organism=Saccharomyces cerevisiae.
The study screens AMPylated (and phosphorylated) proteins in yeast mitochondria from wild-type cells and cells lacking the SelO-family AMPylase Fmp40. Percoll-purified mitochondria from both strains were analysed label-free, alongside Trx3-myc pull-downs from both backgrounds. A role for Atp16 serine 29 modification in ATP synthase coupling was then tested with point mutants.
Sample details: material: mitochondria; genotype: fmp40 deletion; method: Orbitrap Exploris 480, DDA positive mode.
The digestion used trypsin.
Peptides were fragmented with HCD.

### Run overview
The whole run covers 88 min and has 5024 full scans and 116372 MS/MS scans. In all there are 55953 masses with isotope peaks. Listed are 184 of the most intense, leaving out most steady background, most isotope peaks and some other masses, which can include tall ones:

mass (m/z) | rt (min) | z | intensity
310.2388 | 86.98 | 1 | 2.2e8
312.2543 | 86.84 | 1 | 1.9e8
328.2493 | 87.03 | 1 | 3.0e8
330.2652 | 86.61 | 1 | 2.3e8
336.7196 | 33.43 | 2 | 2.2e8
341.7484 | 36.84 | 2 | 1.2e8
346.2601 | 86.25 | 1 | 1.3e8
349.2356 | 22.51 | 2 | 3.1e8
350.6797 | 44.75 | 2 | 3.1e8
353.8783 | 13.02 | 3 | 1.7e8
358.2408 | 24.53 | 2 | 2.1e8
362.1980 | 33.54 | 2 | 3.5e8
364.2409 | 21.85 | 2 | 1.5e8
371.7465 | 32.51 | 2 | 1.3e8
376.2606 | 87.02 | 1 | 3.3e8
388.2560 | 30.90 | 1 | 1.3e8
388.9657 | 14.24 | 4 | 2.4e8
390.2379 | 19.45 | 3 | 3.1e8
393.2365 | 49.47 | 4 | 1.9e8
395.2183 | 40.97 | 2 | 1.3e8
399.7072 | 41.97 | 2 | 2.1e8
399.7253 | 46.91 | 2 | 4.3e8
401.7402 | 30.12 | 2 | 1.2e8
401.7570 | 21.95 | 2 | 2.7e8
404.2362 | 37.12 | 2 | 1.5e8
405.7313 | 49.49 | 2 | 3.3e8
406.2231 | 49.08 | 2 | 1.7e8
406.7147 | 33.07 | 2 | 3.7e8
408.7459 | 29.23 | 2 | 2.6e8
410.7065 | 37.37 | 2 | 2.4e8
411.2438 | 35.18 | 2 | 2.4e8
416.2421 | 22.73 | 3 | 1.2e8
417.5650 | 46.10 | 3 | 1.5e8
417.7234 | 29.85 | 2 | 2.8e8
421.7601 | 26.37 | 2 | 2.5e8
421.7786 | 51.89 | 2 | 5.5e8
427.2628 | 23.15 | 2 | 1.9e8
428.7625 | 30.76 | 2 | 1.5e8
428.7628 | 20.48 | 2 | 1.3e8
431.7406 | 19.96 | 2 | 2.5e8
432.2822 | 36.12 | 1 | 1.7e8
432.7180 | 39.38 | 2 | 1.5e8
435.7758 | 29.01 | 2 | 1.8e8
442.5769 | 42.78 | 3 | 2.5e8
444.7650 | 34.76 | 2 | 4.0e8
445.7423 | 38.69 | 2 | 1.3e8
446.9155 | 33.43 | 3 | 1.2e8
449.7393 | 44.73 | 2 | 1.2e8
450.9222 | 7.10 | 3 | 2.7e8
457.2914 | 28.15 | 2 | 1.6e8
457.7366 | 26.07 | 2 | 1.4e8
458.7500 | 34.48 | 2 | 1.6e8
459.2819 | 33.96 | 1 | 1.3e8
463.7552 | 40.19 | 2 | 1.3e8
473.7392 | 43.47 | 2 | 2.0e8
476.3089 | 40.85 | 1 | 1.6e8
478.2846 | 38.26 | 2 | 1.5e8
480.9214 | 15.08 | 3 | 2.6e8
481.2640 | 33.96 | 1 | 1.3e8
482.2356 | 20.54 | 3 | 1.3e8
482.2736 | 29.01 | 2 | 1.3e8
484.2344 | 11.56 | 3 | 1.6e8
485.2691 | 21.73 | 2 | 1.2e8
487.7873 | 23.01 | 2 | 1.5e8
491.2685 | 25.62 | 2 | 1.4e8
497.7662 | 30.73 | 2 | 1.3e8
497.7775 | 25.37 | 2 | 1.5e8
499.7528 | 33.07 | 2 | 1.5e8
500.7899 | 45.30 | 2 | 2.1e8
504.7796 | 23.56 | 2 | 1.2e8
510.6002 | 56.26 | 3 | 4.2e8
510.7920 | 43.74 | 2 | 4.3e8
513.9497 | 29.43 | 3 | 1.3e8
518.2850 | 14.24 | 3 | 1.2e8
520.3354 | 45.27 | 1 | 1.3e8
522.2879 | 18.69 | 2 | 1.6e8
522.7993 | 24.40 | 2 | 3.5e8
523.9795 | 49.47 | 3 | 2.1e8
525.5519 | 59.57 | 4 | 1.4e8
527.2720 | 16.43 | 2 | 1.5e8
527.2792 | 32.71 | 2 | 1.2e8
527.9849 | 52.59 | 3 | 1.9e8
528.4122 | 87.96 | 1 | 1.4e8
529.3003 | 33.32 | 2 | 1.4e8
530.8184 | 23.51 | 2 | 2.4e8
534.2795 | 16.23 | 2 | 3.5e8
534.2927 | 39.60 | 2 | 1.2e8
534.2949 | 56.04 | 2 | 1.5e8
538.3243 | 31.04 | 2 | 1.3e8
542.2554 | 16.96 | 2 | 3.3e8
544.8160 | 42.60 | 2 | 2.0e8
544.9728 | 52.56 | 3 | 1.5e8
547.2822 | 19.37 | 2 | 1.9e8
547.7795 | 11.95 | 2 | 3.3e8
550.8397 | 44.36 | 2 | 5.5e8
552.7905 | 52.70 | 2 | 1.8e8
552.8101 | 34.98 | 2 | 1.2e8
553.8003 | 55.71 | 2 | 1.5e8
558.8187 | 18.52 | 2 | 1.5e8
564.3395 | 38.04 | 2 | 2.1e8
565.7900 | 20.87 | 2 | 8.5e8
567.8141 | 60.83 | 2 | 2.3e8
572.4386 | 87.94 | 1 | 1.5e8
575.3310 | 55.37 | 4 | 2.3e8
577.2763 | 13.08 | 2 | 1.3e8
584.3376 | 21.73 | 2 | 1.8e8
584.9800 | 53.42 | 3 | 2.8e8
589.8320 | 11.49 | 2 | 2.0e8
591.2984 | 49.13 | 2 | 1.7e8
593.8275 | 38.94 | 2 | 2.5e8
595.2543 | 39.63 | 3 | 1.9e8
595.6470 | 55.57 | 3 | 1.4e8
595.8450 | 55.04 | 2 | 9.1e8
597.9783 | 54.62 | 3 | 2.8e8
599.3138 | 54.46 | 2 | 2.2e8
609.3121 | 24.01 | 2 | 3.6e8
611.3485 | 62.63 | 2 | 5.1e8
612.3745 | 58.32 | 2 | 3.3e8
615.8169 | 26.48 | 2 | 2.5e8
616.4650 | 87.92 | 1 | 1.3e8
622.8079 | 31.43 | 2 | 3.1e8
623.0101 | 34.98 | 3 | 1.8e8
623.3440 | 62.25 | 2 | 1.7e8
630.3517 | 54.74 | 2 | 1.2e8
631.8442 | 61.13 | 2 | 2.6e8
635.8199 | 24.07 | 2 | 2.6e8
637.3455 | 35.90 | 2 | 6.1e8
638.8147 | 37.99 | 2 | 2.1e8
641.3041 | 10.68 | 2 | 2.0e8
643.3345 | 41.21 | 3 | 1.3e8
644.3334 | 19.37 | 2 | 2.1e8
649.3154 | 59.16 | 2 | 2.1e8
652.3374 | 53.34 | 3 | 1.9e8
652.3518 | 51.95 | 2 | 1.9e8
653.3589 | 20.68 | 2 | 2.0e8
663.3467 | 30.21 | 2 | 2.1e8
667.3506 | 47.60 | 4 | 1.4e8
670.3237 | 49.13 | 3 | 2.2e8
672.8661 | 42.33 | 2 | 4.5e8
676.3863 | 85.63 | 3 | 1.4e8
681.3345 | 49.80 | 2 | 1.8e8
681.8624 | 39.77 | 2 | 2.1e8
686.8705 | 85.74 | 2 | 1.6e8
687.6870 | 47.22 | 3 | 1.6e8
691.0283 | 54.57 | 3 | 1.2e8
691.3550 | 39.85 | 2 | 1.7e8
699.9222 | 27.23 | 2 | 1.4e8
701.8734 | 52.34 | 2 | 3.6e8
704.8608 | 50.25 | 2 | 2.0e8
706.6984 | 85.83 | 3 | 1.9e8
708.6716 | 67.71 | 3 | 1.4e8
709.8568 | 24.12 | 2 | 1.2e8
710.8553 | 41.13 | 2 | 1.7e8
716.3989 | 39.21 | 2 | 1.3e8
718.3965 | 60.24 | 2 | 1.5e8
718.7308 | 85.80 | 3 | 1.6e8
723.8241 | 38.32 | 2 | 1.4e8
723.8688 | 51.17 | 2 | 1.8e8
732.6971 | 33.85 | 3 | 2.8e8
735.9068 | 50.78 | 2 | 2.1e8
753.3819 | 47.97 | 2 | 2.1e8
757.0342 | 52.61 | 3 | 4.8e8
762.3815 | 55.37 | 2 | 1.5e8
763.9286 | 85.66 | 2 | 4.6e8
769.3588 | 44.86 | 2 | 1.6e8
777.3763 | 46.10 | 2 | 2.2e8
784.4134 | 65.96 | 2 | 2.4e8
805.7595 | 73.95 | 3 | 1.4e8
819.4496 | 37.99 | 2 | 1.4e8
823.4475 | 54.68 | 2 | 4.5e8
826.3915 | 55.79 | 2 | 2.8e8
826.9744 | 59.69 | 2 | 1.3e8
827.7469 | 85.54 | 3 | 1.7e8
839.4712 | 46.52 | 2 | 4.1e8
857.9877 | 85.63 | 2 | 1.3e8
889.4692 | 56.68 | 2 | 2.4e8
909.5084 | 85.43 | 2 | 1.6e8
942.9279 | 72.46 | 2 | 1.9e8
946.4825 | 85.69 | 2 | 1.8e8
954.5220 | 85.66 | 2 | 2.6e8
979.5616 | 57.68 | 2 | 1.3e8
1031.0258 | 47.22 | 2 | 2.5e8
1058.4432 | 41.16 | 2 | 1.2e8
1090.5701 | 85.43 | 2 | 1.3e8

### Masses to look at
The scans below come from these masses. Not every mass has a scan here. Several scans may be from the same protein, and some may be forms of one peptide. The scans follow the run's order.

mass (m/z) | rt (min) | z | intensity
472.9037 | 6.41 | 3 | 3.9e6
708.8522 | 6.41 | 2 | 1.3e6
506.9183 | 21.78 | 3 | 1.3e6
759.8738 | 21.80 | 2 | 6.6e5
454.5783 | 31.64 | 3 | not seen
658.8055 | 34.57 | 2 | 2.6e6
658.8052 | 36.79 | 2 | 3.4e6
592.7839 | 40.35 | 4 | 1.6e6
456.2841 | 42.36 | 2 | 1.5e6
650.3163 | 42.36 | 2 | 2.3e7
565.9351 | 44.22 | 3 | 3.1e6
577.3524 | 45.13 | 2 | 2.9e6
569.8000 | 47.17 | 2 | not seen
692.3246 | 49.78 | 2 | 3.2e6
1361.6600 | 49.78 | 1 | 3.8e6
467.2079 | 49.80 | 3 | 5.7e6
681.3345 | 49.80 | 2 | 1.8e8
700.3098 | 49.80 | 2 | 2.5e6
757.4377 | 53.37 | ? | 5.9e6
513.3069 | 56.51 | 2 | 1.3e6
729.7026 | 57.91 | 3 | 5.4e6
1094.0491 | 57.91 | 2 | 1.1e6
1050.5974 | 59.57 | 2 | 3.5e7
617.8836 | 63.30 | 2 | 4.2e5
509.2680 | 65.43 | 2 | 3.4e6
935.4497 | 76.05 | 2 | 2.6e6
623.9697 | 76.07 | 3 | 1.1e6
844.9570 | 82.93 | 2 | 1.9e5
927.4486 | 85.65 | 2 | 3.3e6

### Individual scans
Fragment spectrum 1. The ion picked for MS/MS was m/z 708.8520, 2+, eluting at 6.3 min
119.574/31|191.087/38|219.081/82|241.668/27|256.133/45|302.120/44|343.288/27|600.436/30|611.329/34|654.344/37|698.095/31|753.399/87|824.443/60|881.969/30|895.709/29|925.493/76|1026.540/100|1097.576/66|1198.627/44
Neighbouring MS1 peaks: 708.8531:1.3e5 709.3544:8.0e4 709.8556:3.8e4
Peaks accounted for: 191.09 a(2); 219.08 b(2); 302.12 b(3)-H2O; 611.33 y(5); 753.40 y(7); 824.44 y(8); 925.49 y(9); 1026.54 y(10); 1097.58 y(11); 1198.63 y(12)
Best match: M(ox)ATATTAAATHTPR (99%)

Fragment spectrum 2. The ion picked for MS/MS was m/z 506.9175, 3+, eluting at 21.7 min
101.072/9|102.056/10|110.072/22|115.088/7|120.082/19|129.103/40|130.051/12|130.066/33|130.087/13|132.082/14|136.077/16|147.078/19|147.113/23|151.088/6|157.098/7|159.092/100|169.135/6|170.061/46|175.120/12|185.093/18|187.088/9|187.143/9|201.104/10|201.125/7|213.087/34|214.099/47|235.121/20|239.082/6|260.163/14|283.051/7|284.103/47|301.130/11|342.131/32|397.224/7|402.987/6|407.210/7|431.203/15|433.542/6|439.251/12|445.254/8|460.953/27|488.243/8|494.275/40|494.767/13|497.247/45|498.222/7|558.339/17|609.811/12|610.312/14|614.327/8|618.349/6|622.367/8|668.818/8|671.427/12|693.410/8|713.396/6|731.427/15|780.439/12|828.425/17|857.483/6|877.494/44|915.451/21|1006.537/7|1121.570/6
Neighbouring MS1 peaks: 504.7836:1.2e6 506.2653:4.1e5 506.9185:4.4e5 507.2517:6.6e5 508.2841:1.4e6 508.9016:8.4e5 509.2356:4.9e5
Peaks accounted for: 101.07 immonium Q; 102.06 immonium E; 110.07 immonium H; 130.05 y(1)-NH3; 147.08 y(1); 159.09 immonium W; 260.16 y(2); 284.10 b(2)-NH3; 301.13 b(2); 342.13 int(PDE); 397.22 y(3); 439.25 y(8) 2+; 494.28 y(4); 494.77 y(9)-H2O 2+; 609.81 y(11) 2+; 610.31 y(11) 2+ isotope; 622.37 y(5); 693.41 y(6); 780.44 y(7); 877.49 y(8); 1006.54 y(9); 1121.57 y(10)
Best match: WNPDEPSAKPHLQ (99%)

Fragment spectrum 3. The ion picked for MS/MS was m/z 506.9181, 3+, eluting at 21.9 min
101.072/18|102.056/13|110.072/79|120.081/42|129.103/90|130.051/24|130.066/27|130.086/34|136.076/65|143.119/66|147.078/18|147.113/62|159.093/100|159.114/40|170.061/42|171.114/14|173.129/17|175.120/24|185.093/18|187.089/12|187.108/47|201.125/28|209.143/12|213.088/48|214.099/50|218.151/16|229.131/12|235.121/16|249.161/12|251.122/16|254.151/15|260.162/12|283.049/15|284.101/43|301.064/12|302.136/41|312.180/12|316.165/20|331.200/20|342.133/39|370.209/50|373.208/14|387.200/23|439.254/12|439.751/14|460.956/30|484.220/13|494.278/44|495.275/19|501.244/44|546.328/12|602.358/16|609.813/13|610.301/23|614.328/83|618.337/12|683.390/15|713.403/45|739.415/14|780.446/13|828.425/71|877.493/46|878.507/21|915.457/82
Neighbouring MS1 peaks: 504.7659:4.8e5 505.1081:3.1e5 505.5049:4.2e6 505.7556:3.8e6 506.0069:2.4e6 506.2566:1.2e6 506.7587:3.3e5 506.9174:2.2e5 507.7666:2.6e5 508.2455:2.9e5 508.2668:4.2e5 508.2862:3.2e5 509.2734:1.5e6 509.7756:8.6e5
The same precursor as scan 2 and at about the same time. The peaks in common include scan 2's y(1), y(2), y(4), y(7), y(8), y(8) 2+ and y(11) 2+.
Peaks accounted for: 101.07 immonium Q; 102.06 immonium E; 110.07 immonium H; 130.05 y(1)-NH3; 147.08 y(1); 159.09 immonium W; 260.16 y(2); 284.10 b(2)-NH3; 342.13 int(PDE); 439.25 y(8) 2+; 439.75 y(8) 2+ isotope; 494.28 y(4); 501.24 prec-NH3 3+; 609.81 y(11) 2+; 618.34 int(PSAKPH); 780.45 y(7); 877.49 y(8)
Best match: WNPDEPSAKPHLQ (90%)

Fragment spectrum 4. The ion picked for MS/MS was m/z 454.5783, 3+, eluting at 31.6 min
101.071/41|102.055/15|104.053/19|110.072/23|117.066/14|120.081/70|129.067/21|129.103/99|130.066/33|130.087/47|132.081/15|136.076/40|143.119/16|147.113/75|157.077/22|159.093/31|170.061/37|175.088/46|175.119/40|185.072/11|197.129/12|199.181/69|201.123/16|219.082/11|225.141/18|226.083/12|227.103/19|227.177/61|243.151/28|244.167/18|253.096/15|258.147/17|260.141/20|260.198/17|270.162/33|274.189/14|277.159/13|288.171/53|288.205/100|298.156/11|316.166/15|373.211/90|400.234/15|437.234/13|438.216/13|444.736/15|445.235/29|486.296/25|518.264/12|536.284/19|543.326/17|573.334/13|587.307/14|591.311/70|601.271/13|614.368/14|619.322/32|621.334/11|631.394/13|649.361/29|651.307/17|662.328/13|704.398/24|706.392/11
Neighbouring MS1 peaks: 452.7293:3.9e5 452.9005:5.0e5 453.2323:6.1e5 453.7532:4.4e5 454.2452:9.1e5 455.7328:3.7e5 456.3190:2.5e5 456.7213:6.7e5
Peaks accounted for: no assignments
Best match: no reliable match

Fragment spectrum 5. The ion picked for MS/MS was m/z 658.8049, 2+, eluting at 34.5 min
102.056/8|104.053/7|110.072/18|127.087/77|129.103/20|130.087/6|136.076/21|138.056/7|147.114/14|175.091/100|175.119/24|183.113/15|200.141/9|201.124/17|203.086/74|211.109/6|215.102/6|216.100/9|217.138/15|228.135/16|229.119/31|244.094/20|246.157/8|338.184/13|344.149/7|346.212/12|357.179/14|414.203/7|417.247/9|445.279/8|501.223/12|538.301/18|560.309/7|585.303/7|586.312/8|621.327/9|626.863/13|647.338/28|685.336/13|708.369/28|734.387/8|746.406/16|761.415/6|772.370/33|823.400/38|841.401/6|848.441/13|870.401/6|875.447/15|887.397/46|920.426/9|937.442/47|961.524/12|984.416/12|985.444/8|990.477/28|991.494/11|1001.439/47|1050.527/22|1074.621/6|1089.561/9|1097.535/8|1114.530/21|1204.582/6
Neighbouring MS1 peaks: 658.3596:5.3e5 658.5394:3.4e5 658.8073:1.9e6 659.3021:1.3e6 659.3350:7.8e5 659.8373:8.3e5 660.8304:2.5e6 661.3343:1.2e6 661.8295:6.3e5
Peaks accounted for: 104.05 immonium M; 136.08 immonium Y; 175.09 a(2); 175.12 y(1); 203.09 b(2); 338.18 y(2); 501.22 y(8) 2+; 538.30 y(4); 685.34 y(5); 708.37 y(6)-CH4SO; 772.37 y(6); 823.40 y(7)-CH4SO; 887.40 y(7); 937.44 y(8)-CH4SO; 984.42 y(8)-NH3; 1001.44 y(8); 1050.53 y(9)-CH4SO; 1114.53 y(9)
Best match: AMLNN(deam)SM(ox)SLYR (99%)

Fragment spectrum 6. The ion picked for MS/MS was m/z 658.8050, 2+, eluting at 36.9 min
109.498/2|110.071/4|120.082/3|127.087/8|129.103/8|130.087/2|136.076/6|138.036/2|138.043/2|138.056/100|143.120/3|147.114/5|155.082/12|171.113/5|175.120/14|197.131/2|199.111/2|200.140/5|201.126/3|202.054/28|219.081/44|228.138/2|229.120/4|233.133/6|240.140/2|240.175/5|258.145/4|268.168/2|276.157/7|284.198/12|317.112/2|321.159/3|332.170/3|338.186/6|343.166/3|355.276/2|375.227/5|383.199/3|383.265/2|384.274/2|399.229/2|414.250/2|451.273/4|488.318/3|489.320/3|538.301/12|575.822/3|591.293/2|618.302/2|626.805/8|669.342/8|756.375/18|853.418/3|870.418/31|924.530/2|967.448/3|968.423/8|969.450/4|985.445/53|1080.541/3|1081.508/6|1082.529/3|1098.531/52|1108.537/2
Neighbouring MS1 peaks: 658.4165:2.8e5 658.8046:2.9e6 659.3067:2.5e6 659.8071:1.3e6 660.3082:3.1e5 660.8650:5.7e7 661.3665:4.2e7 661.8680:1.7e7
Same precursor as scan 5, but 2 min later. A modification may sit on another residue here, which would move the fragments between the two sites. The peaks in common include scan 5's y(1), y(2) and y(4).
Peaks accounted for: 136.08 immonium Y; 155.08 b(2)-CH4SO; 175.12 y(1); 201.13 int(SL); 219.08 b(2); 229.12 int(LN(deam)); 268.17 b(3)-CH4SO; 317.11 int(N(deam)NS); 321.16 y(2)-NH3; 338.19 y(2); 343.17 int(LN(deam)N); 451.27 y(3); 538.30 y(4); 626.81 prec-CH4SO 2+; 669.34 y(5); 756.38 y(6); 870.42 y(7); 968.42 y(8)-NH3; 985.45 y(8); 1081.51 y(9)-NH3; 1098.53 y(9)
Best match: AM(ox)LN(deam)NSMSLYR (98%)

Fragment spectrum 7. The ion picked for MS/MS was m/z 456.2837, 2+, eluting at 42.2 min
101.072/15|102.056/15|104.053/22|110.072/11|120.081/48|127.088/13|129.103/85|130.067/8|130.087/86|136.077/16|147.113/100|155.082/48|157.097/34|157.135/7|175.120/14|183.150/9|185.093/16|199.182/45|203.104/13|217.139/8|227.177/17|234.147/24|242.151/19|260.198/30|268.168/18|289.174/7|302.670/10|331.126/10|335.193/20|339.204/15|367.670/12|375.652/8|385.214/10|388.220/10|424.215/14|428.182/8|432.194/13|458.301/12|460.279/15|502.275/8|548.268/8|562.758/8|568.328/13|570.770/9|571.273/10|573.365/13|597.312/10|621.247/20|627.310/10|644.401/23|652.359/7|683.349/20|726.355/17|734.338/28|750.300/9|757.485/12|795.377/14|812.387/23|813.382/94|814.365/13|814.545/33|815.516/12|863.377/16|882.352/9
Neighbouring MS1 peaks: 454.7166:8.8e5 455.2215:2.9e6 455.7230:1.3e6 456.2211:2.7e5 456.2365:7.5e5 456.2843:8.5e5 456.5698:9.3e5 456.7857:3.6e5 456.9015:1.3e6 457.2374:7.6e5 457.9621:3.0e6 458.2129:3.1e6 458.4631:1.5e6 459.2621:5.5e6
Peaks accounted for: 102.06 immonium E; 127.09 a(2); 129.10 y(1)-H2O; 130.09 y(1)-NH3; 147.11 y(1); 155.08 b(2); 242.15 int(GLA); 260.20 y(2); 268.17 b(3); 339.20 b(4); 460.28 y(4); 573.37 y(5); 644.40 y(6); 757.49 y(7)
Best match: PGLAIAEIK (99%)

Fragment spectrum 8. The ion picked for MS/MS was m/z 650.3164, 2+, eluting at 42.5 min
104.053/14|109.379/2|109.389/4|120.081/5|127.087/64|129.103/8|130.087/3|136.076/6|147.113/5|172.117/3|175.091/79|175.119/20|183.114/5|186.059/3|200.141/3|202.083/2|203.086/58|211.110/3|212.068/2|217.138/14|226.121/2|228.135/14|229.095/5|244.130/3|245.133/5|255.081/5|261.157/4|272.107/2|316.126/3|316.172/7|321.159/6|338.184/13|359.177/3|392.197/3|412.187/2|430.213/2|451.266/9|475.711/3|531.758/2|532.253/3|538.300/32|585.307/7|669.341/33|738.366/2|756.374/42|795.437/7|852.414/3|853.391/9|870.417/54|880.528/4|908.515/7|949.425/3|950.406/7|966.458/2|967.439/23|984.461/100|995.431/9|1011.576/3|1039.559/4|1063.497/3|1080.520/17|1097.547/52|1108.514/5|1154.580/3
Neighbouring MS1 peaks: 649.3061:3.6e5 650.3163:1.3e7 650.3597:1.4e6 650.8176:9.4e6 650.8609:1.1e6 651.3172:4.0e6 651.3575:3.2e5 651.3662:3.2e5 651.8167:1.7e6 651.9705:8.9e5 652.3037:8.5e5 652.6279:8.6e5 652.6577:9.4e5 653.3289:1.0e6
Against scan 5, the neutral mass is about 16.98 Da lighter. The peaks in common include scan 5's b(2), y(1), y(2) and y(4). Moved by the same mass: that scan's y(7) to 870.42, y(8) to 984.46, y(9) to 1097.55.
Peaks accounted for: 104.05 immonium M; 136.08 immonium Y; 175.09 a(2); 175.12 y(1); 200.14 int(LN-CO); 202.08 int(NS); 203.09 b(2); 217.14 int(ML-CO); 228.14 int(LN); 229.10 int(NN); 245.13 int(ML); 316.13 int(NNS); 316.17 b(3); 321.16 y(2)-NH3; 338.18 y(2); 359.18 int(MLN); 430.21 b(4); 451.27 y(3); 538.30 y(4); 669.34 y(5); 738.37 y(6)-H2O; 756.37 y(6); 852.41 y(7)-H2O; 853.39 y(7)-NH3; 870.42 y(7); 966.46 y(8)-H2O; 967.44 y(8)-NH3; 984.46 y(8); 1080.52 y(9)-NH3; 1097.55 y(9)
Best match: AMLNNSMSLYR (99%)

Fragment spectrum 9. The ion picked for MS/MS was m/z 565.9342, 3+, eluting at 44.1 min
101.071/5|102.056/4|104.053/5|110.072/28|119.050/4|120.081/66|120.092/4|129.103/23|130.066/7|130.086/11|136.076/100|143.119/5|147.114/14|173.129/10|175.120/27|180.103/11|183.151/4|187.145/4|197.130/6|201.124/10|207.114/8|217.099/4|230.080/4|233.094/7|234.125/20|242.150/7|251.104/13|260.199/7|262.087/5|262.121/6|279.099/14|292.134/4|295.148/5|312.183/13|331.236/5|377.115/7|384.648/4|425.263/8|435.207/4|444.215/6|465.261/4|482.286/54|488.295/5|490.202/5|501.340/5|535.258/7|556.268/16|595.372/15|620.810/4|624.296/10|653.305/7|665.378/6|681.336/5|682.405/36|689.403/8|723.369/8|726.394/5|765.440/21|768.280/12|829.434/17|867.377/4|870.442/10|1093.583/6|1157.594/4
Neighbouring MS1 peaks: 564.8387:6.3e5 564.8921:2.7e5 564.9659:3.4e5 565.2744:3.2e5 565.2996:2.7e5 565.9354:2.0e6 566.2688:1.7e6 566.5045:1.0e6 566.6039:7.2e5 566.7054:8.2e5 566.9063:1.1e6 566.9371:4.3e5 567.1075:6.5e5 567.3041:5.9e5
Peaks accounted for: 104.05 immonium M; 110.07 immonium H; 136.08 immonium Y; 173.13 int(SL-CO); 175.12 y(1); 201.12 int(SL); 230.08 int(ND); 251.10 a(2); 262.09 int(M(ox)N); 279.10 b(2); 295.15 y(2)-NH3; 312.18 y(2); 377.12 int(M(ox)ND); 425.26 y(3); 465.26 y(4)-NH3; 482.29 y(4); 490.20 int(DLM(ox)N); 595.37 y(5); 665.38 y(6)-NH3; 682.41 y(6); 765.44 y(7)-CH4SO; 768.28 b(6); 829.43 y(7); 867.38 b(7); 1093.58 y(10)-CH4SO; 1157.59 y(10)
Best match: YDLM(ox)NDVM(ox)SLGIHR (99%)

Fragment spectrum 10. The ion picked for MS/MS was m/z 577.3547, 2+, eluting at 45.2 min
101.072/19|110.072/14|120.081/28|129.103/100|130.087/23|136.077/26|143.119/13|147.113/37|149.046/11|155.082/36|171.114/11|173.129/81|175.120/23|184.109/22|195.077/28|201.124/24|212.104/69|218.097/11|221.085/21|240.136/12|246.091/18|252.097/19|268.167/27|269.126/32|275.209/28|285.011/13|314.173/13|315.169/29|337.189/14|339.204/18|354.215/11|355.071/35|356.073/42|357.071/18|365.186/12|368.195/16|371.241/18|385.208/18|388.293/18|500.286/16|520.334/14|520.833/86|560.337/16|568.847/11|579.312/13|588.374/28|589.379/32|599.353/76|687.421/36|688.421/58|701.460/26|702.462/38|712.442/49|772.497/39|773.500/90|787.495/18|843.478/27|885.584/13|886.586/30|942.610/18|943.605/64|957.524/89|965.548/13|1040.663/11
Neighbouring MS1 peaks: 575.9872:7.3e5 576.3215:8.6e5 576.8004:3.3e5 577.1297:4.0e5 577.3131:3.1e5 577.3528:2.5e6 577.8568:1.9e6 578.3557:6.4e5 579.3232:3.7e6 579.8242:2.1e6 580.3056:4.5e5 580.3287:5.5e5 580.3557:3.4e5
Peaks accounted for: 129.10 y(1)-H2O; 130.09 y(1)-NH3; 147.11 y(1); 184.11 a(2); 195.08 b(2)-NH3; 212.10 b(2); 252.10 b(3)-NH3; 268.17 int(PGL); 269.13 b(3); 275.21 y(2); 314.17 int(IAE); 339.20 int(PGLA); 365.19 b(4)-NH3; 385.21 int(AIAE); 388.29 y(3); 520.33 y(10) 2+; 568.85 prec-NH3 2+; 588.37 y(5); 701.46 y(6); 772.50 y(7); 885.58 y(8); 942.61 y(9)
Best match: NPGLAIAEIKK (99%)

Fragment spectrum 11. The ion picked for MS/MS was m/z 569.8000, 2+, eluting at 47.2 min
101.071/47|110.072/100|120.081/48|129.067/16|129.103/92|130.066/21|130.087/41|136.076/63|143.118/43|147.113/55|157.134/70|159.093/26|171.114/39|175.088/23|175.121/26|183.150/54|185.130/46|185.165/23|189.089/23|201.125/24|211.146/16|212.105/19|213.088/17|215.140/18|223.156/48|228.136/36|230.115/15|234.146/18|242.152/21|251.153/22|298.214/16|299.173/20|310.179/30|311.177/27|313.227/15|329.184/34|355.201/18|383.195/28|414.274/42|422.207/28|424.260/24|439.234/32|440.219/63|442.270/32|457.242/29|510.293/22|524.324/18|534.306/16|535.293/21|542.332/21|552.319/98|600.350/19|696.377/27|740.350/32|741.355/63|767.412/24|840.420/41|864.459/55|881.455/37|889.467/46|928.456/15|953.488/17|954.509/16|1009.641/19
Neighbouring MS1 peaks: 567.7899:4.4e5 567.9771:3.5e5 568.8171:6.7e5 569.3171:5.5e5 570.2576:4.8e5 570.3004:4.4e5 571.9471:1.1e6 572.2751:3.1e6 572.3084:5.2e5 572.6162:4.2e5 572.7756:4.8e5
Peaks accounted for: 129.10 y(1)-H2O; 130.09 y(1)-NH3; 136.08 immonium Y; 147.11 y(1); 159.09 immonium W; 310.18 y(2); 510.29 y(4); 696.38 y(5); 767.41 y(6); 881.46 y(7)
Best match: SGLNAWTVYK (99%)

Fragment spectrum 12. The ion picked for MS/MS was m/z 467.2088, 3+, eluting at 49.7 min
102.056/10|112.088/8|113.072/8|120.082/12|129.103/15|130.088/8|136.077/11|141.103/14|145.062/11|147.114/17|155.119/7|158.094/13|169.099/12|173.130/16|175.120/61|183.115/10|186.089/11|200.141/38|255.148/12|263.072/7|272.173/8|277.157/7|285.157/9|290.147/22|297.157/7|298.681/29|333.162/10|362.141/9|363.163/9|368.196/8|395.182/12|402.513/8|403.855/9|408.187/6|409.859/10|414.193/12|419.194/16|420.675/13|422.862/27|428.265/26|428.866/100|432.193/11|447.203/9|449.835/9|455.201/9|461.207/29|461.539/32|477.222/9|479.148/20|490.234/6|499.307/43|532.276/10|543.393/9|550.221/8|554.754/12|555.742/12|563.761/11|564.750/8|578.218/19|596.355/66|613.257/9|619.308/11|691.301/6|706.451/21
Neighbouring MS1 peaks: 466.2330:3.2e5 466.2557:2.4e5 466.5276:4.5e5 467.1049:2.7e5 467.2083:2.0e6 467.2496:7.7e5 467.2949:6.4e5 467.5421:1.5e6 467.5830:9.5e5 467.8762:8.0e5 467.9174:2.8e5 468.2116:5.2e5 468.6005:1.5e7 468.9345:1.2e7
Peaks accounted for: 102.06 immonium E; 112.09 immonium R-NH3; 145.06 a(2); 158.09 y(1)-NH3; 175.12 y(1); 290.15 y(2); 409.86 y(10) 3+; 419.19 y(3); 428.87 y(11) 3+; 461.21 prec-H2O 3+; 461.54 prec-H2O 3+ isotope; 532.28 y(4); 554.75 y(9)-H2O 2+; 563.76 y(9) 2+; 619.31 y(5)
Best match: DGTEVLQSIEDR and a calcium ion in place of two protons (+37.947 Da), position not fixed by the fragments (90%)

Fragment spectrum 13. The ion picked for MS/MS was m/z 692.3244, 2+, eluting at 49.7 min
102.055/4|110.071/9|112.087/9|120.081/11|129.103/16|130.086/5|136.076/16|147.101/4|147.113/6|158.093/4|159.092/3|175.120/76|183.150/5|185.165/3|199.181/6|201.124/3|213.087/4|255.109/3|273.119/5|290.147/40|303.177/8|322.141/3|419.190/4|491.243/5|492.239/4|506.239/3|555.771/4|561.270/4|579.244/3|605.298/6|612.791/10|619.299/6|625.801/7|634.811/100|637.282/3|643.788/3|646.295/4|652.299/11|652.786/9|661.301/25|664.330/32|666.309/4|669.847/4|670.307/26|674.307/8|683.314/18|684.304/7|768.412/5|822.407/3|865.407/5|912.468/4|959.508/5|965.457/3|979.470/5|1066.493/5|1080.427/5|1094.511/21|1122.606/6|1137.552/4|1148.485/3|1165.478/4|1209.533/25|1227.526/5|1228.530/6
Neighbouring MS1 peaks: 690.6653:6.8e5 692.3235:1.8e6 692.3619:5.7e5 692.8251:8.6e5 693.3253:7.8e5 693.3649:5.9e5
Peaks accounted for: no assignments
Best match: no peptide assigned

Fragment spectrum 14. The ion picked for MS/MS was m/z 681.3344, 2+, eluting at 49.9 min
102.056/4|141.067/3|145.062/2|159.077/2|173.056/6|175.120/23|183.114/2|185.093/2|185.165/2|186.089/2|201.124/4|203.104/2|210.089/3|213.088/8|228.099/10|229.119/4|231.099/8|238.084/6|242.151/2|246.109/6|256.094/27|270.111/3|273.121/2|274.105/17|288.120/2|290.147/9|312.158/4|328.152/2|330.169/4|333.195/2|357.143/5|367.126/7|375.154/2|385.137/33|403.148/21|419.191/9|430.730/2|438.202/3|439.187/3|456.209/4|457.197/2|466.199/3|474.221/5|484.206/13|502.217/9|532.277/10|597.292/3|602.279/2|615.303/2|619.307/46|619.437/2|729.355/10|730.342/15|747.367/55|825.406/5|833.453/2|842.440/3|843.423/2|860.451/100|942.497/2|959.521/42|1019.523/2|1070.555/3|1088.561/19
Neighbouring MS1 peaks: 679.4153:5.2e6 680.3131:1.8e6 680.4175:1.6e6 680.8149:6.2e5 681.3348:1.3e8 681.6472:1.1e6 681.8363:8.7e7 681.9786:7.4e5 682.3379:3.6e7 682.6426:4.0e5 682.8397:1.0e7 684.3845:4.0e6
Compared with scan 12, the neutral mass is about 37.95 Da lighter. Recurring here: scan 12's y(1), y(2), y(3), y(4) and y(5).
Peaks accounted for: 102.06 immonium E; 141.07 int(GT-H2O); 145.06 a(2); 159.08 int(GT); 173.06 b(2); 175.12 y(1); 183.11 int(SI-H2O); 201.12 int(SI); 203.10 int(TE-CO); 213.09 int(TE-H2O); 229.12 int(EV); 231.10 int(TE); 242.15 int(LQ); 246.11 a(3); 256.09 b(3)-H2O; 270.11 int(GTE-H2O); 273.12 y(2)-NH3; 274.11 b(3); 288.12 int(GTE); 290.15 y(2); 312.16 int(TEV-H2O); 330.17 int(TEV); 375.15 a(4); 385.14 b(4)-H2O; 403.15 b(4); 419.19 y(3); 430.73 y(7) 2+; 474.22 a(5); 484.21 b(5)-H2O; 502.22 b(5); 532.28 y(4); 597.29 b(6)-H2O; 602.28 y(5)-NH3; 615.30 b(6); 619.31 y(5); 729.36 y(6)-H2O; 730.34 y(6)-NH3; 747.37 y(6); 842.44 y(7)-H2O; 843.42 y(7)-NH3; 860.45 y(7); 942.50 y(8)-NH3; 959.52 y(8); 1070.56 y(9)-H2O; 1088.56 y(9)
Best match: DGTEVLQSIEDR (99%)

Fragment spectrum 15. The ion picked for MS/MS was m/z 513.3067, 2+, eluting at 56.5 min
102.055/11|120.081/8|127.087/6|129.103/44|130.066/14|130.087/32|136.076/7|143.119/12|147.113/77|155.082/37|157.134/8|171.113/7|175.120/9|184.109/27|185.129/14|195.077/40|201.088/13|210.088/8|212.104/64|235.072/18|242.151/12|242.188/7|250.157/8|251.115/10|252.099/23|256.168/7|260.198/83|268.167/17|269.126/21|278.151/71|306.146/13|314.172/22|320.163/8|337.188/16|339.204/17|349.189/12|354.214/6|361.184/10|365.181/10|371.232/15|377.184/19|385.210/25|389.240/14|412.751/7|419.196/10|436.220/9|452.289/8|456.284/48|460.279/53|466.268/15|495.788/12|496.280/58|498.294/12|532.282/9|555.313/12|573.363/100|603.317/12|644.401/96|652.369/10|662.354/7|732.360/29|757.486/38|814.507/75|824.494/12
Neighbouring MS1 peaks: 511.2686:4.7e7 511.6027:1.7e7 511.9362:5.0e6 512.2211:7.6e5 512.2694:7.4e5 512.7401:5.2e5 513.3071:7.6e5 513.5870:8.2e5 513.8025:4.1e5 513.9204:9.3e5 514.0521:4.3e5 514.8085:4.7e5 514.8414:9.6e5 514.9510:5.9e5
Relative to scan 7, the neutral mass is about 114.05 Da heavier. The peaks in common include scan 7's y(1), y(2), y(4), y(5), y(6) and y(7). Moved by the same mass: that scan's b(2) to 269.13 (b(3) here).
Peaks accounted for: 102.06 immonium E; 127.09 int(PG-CO); 129.10 y(1)-H2O; 130.09 y(1)-NH3; 143.12 int(GL-CO); 147.11 y(1); 155.08 int(PG); 157.13 int(LA-CO); 171.11 int(GL); 184.11 a(2); 185.13 int(LA); 195.08 b(2)-NH3; 201.09 int(AE); 212.10 b(2); 242.15 int(GLA); 242.19 y(2)-H2O; 251.12 b(3)-H2O; 252.10 b(3)-NH3; 256.17 int(AIA); 260.20 y(2); 268.17 int(PGL); 269.13 b(3); 314.17 int(IAE); 339.20 int(PGLA); 365.18 b(4)-NH3; 371.23 y(3)-H2O; 385.21 int(AIAE); 389.24 y(3); 436.22 b(5)-NH3; 452.29 int(PGLAI); 456.28 y(9) 2+; 460.28 y(4); 573.36 y(5); 644.40 y(6); 757.49 y(7); 814.51 y(8)
Best match: NPGLAIAEIK (99%)

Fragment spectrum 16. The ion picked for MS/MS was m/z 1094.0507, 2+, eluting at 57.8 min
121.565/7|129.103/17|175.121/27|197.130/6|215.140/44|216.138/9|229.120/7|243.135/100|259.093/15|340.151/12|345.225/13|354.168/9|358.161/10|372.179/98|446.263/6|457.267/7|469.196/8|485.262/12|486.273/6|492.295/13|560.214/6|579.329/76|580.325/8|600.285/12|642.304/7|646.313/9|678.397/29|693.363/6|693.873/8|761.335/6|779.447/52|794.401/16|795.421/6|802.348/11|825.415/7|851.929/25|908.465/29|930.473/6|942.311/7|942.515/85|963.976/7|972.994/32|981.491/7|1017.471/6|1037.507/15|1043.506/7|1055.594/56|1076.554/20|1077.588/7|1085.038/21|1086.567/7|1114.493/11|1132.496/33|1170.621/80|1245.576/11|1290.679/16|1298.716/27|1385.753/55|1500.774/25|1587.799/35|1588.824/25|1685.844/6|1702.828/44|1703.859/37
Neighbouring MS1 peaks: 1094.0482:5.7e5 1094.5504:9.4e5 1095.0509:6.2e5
Peaks accounted for: 175.12 y(1); 215.14 a(2); 229.12 int(ID); 243.14 b(2); 259.09 int(EE); 340.15 int(EID-H2O); 345.23 y(3); 354.17 b(3)-H2O; 358.16 int(EID); 372.18 b(3); 457.27 a(4); 485.26 b(4); 492.30 y(4); 579.33 y(5); 600.29 b(5); 678.40 y(6); 779.45 y(7); 794.40 y(14) 2+; 802.35 b(7); 851.93 y(15) 2+; 908.47 y(16) 2+; 942.52 y(8); 963.98 y(17)-H2O 2+; 972.99 y(17) 2+; 1017.47 b(9); 1037.51 y(18) 2+; 1055.59 y(9); 1085.04 prec-H2O 2+; 1114.49 b(10)-H2O; 1132.50 b(10); 1170.62 y(10); 1245.58 b(11); 1298.72 y(11); 1385.75 y(12); 1500.77 y(13); 1587.80 y(14); 1702.83 y(15)
Best match: LEEIDSDSKDIYTVSFGIR (99%)

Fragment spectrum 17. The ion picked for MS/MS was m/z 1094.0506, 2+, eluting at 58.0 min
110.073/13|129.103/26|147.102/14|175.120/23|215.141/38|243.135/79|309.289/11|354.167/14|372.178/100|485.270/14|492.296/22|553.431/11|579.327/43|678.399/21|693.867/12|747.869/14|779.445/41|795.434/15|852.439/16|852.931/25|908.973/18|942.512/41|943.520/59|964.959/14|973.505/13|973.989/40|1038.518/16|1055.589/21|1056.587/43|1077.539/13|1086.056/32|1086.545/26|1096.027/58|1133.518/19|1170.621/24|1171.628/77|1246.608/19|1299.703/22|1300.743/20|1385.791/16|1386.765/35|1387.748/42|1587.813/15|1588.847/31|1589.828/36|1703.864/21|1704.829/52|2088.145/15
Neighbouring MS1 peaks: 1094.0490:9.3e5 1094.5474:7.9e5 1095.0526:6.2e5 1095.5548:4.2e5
Same precursor as scan 16 and at about the same time. Shared peaks include that scan's y(4), y(5), y(6), y(7), y(8), y(9), y(10) and y(14).
Peaks accounted for: 175.12 y(1); 215.14 a(2); 243.14 b(2); 354.17 b(3)-H2O; 372.18 b(3); 485.27 b(4); 492.30 y(4); 579.33 y(5); 678.40 y(6); 779.45 y(7); 942.51 y(8); 1055.59 y(9); 1170.62 y(10); 1587.81 y(14)
Best match: LEEIDSDSKDIYTVSFGIR (99%)

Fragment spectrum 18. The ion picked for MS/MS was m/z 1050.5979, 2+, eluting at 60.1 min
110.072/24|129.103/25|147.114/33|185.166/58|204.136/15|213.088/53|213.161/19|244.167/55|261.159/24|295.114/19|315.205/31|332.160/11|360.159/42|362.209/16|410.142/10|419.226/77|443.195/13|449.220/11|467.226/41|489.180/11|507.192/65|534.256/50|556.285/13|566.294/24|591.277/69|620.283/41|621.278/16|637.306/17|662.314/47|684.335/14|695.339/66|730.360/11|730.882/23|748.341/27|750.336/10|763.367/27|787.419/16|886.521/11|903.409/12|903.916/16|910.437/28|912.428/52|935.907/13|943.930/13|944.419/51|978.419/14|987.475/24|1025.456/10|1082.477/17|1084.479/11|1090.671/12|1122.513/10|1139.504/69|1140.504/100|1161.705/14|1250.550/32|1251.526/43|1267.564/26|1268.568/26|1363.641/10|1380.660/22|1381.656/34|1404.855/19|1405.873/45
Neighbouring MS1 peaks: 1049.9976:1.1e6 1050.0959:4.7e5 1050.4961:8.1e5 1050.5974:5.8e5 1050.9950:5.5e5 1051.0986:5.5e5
Peaks accounted for: no assignments
Best match: no confident match

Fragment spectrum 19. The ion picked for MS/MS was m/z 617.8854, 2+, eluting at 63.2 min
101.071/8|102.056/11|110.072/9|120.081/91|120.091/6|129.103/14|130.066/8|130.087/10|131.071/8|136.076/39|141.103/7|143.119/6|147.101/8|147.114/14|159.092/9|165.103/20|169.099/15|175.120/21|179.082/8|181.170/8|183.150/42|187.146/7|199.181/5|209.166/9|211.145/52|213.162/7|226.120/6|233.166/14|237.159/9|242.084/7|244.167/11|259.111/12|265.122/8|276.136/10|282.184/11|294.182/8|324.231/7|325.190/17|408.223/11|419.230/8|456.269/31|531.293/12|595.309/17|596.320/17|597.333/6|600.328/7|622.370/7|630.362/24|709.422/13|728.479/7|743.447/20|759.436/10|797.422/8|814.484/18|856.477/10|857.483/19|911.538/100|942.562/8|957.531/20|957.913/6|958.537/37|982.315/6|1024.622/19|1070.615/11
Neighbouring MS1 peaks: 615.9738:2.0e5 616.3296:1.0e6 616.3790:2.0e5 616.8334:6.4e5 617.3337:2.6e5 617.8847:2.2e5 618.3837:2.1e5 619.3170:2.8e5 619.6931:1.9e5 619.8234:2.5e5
Peaks accounted for: 102.06 immonium E; 175.12 y(1); 183.15 a(2); 211.15 b(2); 282.18 int(LPA); 324.23 b(3); 456.27 y(8) 2+; 531.29 y(4); 630.36 y(5); 743.45 y(6); 814.48 y(7); 911.54 y(8); 1024.62 y(9)
Best match: LPLPAIVEINR (99%)

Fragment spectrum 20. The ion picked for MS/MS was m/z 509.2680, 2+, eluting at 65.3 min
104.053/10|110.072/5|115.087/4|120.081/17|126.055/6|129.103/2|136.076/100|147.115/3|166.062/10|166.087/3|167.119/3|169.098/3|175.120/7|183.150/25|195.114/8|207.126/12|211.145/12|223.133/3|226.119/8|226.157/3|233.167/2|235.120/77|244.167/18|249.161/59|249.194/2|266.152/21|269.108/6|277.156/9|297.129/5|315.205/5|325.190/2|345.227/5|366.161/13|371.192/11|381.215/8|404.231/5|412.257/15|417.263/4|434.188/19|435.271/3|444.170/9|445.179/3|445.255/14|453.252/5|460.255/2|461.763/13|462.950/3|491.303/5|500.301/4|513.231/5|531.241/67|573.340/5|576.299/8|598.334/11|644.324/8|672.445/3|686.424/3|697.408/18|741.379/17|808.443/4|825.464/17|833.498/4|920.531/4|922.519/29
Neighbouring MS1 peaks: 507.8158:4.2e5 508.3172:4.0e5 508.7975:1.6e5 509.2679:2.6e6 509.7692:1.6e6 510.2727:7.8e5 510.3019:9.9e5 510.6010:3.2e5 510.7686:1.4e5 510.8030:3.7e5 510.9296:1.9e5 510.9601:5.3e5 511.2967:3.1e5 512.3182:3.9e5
Peaks accounted for: 104.05 immonium M; 110.07 immonium H; 120.08 immonium F; 136.08 immonium Y; 166.09 y(1); 183.15 int(PL-CO); 207.13 int(PH-CO); 211.15 int(PL); 235.12 int(PH); 249.16 a(2); 269.11 int(HM); 277.16 b(2); 297.13 y(2); 366.16 int(PHM); 371.19 y(6) 2+; 434.19 y(3); 445.26 int(PLPH); 513.23 y(4)-H2O; 531.24 y(4); 576.30 int(PLPHM); 644.32 y(5); 741.38 y(6)
Best match: IYPLPHMF (99%)

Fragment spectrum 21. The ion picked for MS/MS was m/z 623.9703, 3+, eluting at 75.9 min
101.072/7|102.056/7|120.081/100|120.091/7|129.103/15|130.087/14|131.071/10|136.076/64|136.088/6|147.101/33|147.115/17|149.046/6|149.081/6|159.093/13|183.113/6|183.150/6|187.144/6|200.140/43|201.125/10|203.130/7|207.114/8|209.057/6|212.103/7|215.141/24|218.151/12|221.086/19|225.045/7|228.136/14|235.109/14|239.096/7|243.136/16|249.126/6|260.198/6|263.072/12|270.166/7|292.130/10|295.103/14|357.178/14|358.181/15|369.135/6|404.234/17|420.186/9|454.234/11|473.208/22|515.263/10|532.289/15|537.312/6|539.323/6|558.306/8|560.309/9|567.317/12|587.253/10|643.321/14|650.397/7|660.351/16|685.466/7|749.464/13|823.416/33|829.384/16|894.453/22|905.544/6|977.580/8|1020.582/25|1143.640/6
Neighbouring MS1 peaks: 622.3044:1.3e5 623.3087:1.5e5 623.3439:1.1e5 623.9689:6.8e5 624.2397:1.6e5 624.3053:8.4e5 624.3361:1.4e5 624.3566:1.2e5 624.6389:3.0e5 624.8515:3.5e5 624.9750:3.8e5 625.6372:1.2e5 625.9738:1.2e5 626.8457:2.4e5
Peaks accounted for: 101.07 immonium Q; 102.06 immonium E; 120.08 immonium F; 129.10 y(1)-H2O; 130.09 y(1)-NH3; 136.08 immonium Y; 147.12 y(1); 159.09 immonium W; 200.14 y(2)-H2O; 201.13 y(2)-NH3; 207.11 int(AY-CO); 212.10 int(NP); 215.14 a(2); 218.15 y(2); 235.11 int(AY); 243.14 b(2); 263.07 int(M(ox)D); 292.13 int(YQ); 357.18 b(3); 358.18 int(PLM(ox)); 404.23 y(3); 454.23 b(4); 473.21 int(PLM(ox)D); 515.26 y(4)-NH3; 532.29 y(4); 539.32 a(5); 567.32 b(5); 643.32 y(5)-NH3; 660.35 y(5); 823.42 y(6); 829.38 b(7); 894.45 y(7)
Best match: IENPLM(ox)DFAYQQWAK (99%)

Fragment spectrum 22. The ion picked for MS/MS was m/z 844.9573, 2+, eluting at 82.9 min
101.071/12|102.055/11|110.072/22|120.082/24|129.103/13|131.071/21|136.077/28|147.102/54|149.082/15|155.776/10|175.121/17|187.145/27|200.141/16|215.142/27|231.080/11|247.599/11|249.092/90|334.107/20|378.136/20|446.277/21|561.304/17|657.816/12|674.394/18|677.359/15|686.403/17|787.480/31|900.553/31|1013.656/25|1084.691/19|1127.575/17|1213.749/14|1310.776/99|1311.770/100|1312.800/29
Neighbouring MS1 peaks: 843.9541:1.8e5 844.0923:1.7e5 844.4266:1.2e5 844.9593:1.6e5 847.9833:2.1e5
Peaks accounted for: 102.06 immonium E; 175.12 y(1); 231.08 b(2)-H2O; 249.09 b(2); 378.14 b(3); 446.28 y(4); 561.30 y(5); 674.39 y(6); 787.48 y(7); 900.55 y(8); 1013.66 y(9); 1084.69 y(10); 1213.75 y(11); 1310.78 y(12); 1311.77 y(12) isotope
Best match: M(ox)TEPEALLILDISAR at M+1 (99%)

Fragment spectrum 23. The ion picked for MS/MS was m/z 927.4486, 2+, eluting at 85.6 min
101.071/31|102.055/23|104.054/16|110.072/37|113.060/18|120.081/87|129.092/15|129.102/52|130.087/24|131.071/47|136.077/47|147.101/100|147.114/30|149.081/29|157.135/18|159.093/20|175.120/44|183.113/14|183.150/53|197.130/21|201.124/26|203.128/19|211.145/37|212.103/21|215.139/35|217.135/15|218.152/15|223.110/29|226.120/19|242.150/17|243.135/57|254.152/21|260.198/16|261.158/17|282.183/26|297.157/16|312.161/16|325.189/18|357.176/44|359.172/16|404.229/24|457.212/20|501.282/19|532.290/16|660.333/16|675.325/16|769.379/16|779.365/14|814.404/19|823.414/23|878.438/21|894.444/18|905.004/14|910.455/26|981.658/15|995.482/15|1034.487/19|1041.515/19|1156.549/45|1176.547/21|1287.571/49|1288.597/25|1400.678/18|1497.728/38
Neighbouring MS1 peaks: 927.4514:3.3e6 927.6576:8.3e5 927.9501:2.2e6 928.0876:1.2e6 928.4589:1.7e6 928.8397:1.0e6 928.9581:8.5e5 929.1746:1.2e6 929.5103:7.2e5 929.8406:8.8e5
Relative to scan 21, the neutral mass is about 16.01 Da lighter. Recurring here: scan 21's b(2), b(3), y(1), y(2), y(3), y(4), y(6) and y(7).
Peaks accounted for: 101.07 immonium Q; 102.06 immonium E; 104.05 immonium M; 120.08 immonium F; 129.10 y(1)-H2O; 130.09 y(1)-NH3; 136.08 immonium Y; 147.11 y(1); 159.09 immonium W; 201.12 y(2)-NH3; 215.14 a(2); 218.15 y(2); 243.14 b(2); 325.19 int(NPL); 357.18 b(3); 404.23 y(3); 457.21 int(PLMD); 532.29 y(4); 660.33 y(5); 675.33 int(PLMDFA); 823.41 y(6); 894.44 y(7); 1041.52 y(8); 1156.55 y(9); 1176.55 b(10)-H2O; 1287.57 y(10); 1400.68 y(11); 1497.73 y(12)
Best match: IENPLMDFAYQQWAK (99%)

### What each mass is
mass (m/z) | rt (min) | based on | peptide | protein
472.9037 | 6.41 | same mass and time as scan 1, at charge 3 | M(ox)ATATTAAATHTPR | SDH2
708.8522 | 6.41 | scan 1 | M(ox)ATATTAAATHTPR | SDH2
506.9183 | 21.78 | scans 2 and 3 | WNPDEPSAKPHLQ | SDH2
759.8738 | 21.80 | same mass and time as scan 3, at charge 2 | WNPDEPSAKPHLQ | SDH2
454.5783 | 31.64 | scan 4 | unknown | -
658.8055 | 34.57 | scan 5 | AMLNN(deam)SM(ox)SLYR | SDH2
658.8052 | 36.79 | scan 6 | AM(ox)LN(deam)NSMSLYR | SDH2
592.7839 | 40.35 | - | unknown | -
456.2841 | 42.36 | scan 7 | PGLAIAEIK | SDH2
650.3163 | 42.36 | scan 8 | AMLNNSMSLYR | SDH2
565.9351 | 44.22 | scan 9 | YDLM(ox)NDVM(ox)SLGIHR | COQ5
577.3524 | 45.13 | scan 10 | NPGLAIAEIKK | SDH2
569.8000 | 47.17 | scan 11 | SGLNAWTVYK | MDJ2
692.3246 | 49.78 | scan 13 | unknown | -
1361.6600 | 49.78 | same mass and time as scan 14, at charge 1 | DGTEVLQSIEDR | SDH2
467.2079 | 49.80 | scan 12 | DGTEVLQSIEDR with a calcium ion in place of two protons (+37.947 Da); the site is not settled | SDH2
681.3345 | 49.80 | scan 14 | DGTEVLQSIEDR | SDH2
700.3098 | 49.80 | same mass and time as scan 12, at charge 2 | DGTEVLQSIEDR + a calcium ion in place of two protons (+37.947 Da) (site open) | SDH2
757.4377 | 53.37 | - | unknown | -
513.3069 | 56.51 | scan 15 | NPGLAIAEIK | SDH2
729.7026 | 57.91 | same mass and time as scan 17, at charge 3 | LEEIDSDSKDIYTVSFGIR | COQ5
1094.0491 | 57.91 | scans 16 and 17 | LEEIDSDSKDIYTVSFGIR | COQ5
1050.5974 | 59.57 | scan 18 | unknown | -
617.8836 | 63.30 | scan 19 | LPLPAIVEINR | GPT2
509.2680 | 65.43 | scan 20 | IYPLPHMF | SDH2
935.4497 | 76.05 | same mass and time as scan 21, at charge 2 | IENPLM(ox)DFAYQQWAK | COQ5
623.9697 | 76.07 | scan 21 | IENPLM(ox)DFAYQQWAK | COQ5
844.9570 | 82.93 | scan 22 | M(ox)TEPEALLILDISAR at M+1 | MDJ2
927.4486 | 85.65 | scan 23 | IENPLMDFAYQQWAK | COQ5

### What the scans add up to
- Scans 1, 2, 3, 5, 6, 7, 8, 10, 12, 14, 15 and 20: 8 peptides of Succinate dehydrogenase [ubiquinone] iron-sulfur subunit, mitochondrial (SDH2, P21801). These scans cover residues 19-32, 41-53, 121-128, 159-170, 225-235 and 251-261 of its 266 residues.
- Scans 9, 16, 17, 21 and 23: 3 peptides of 2-methoxy-6-polyprenyl-1,4-benzoquinol methylase, mitochondrial (COQ5, P49017). These scans cover residues 78-91, 183-201 and 231-245 of its 307 residues.
- Scans 11 and 22: 2 peptides of Mitochondrial DnaJ homolog 2 (MDJ2, P42834). These scans cover residues 20-29 and 81-95 of its 146 residues.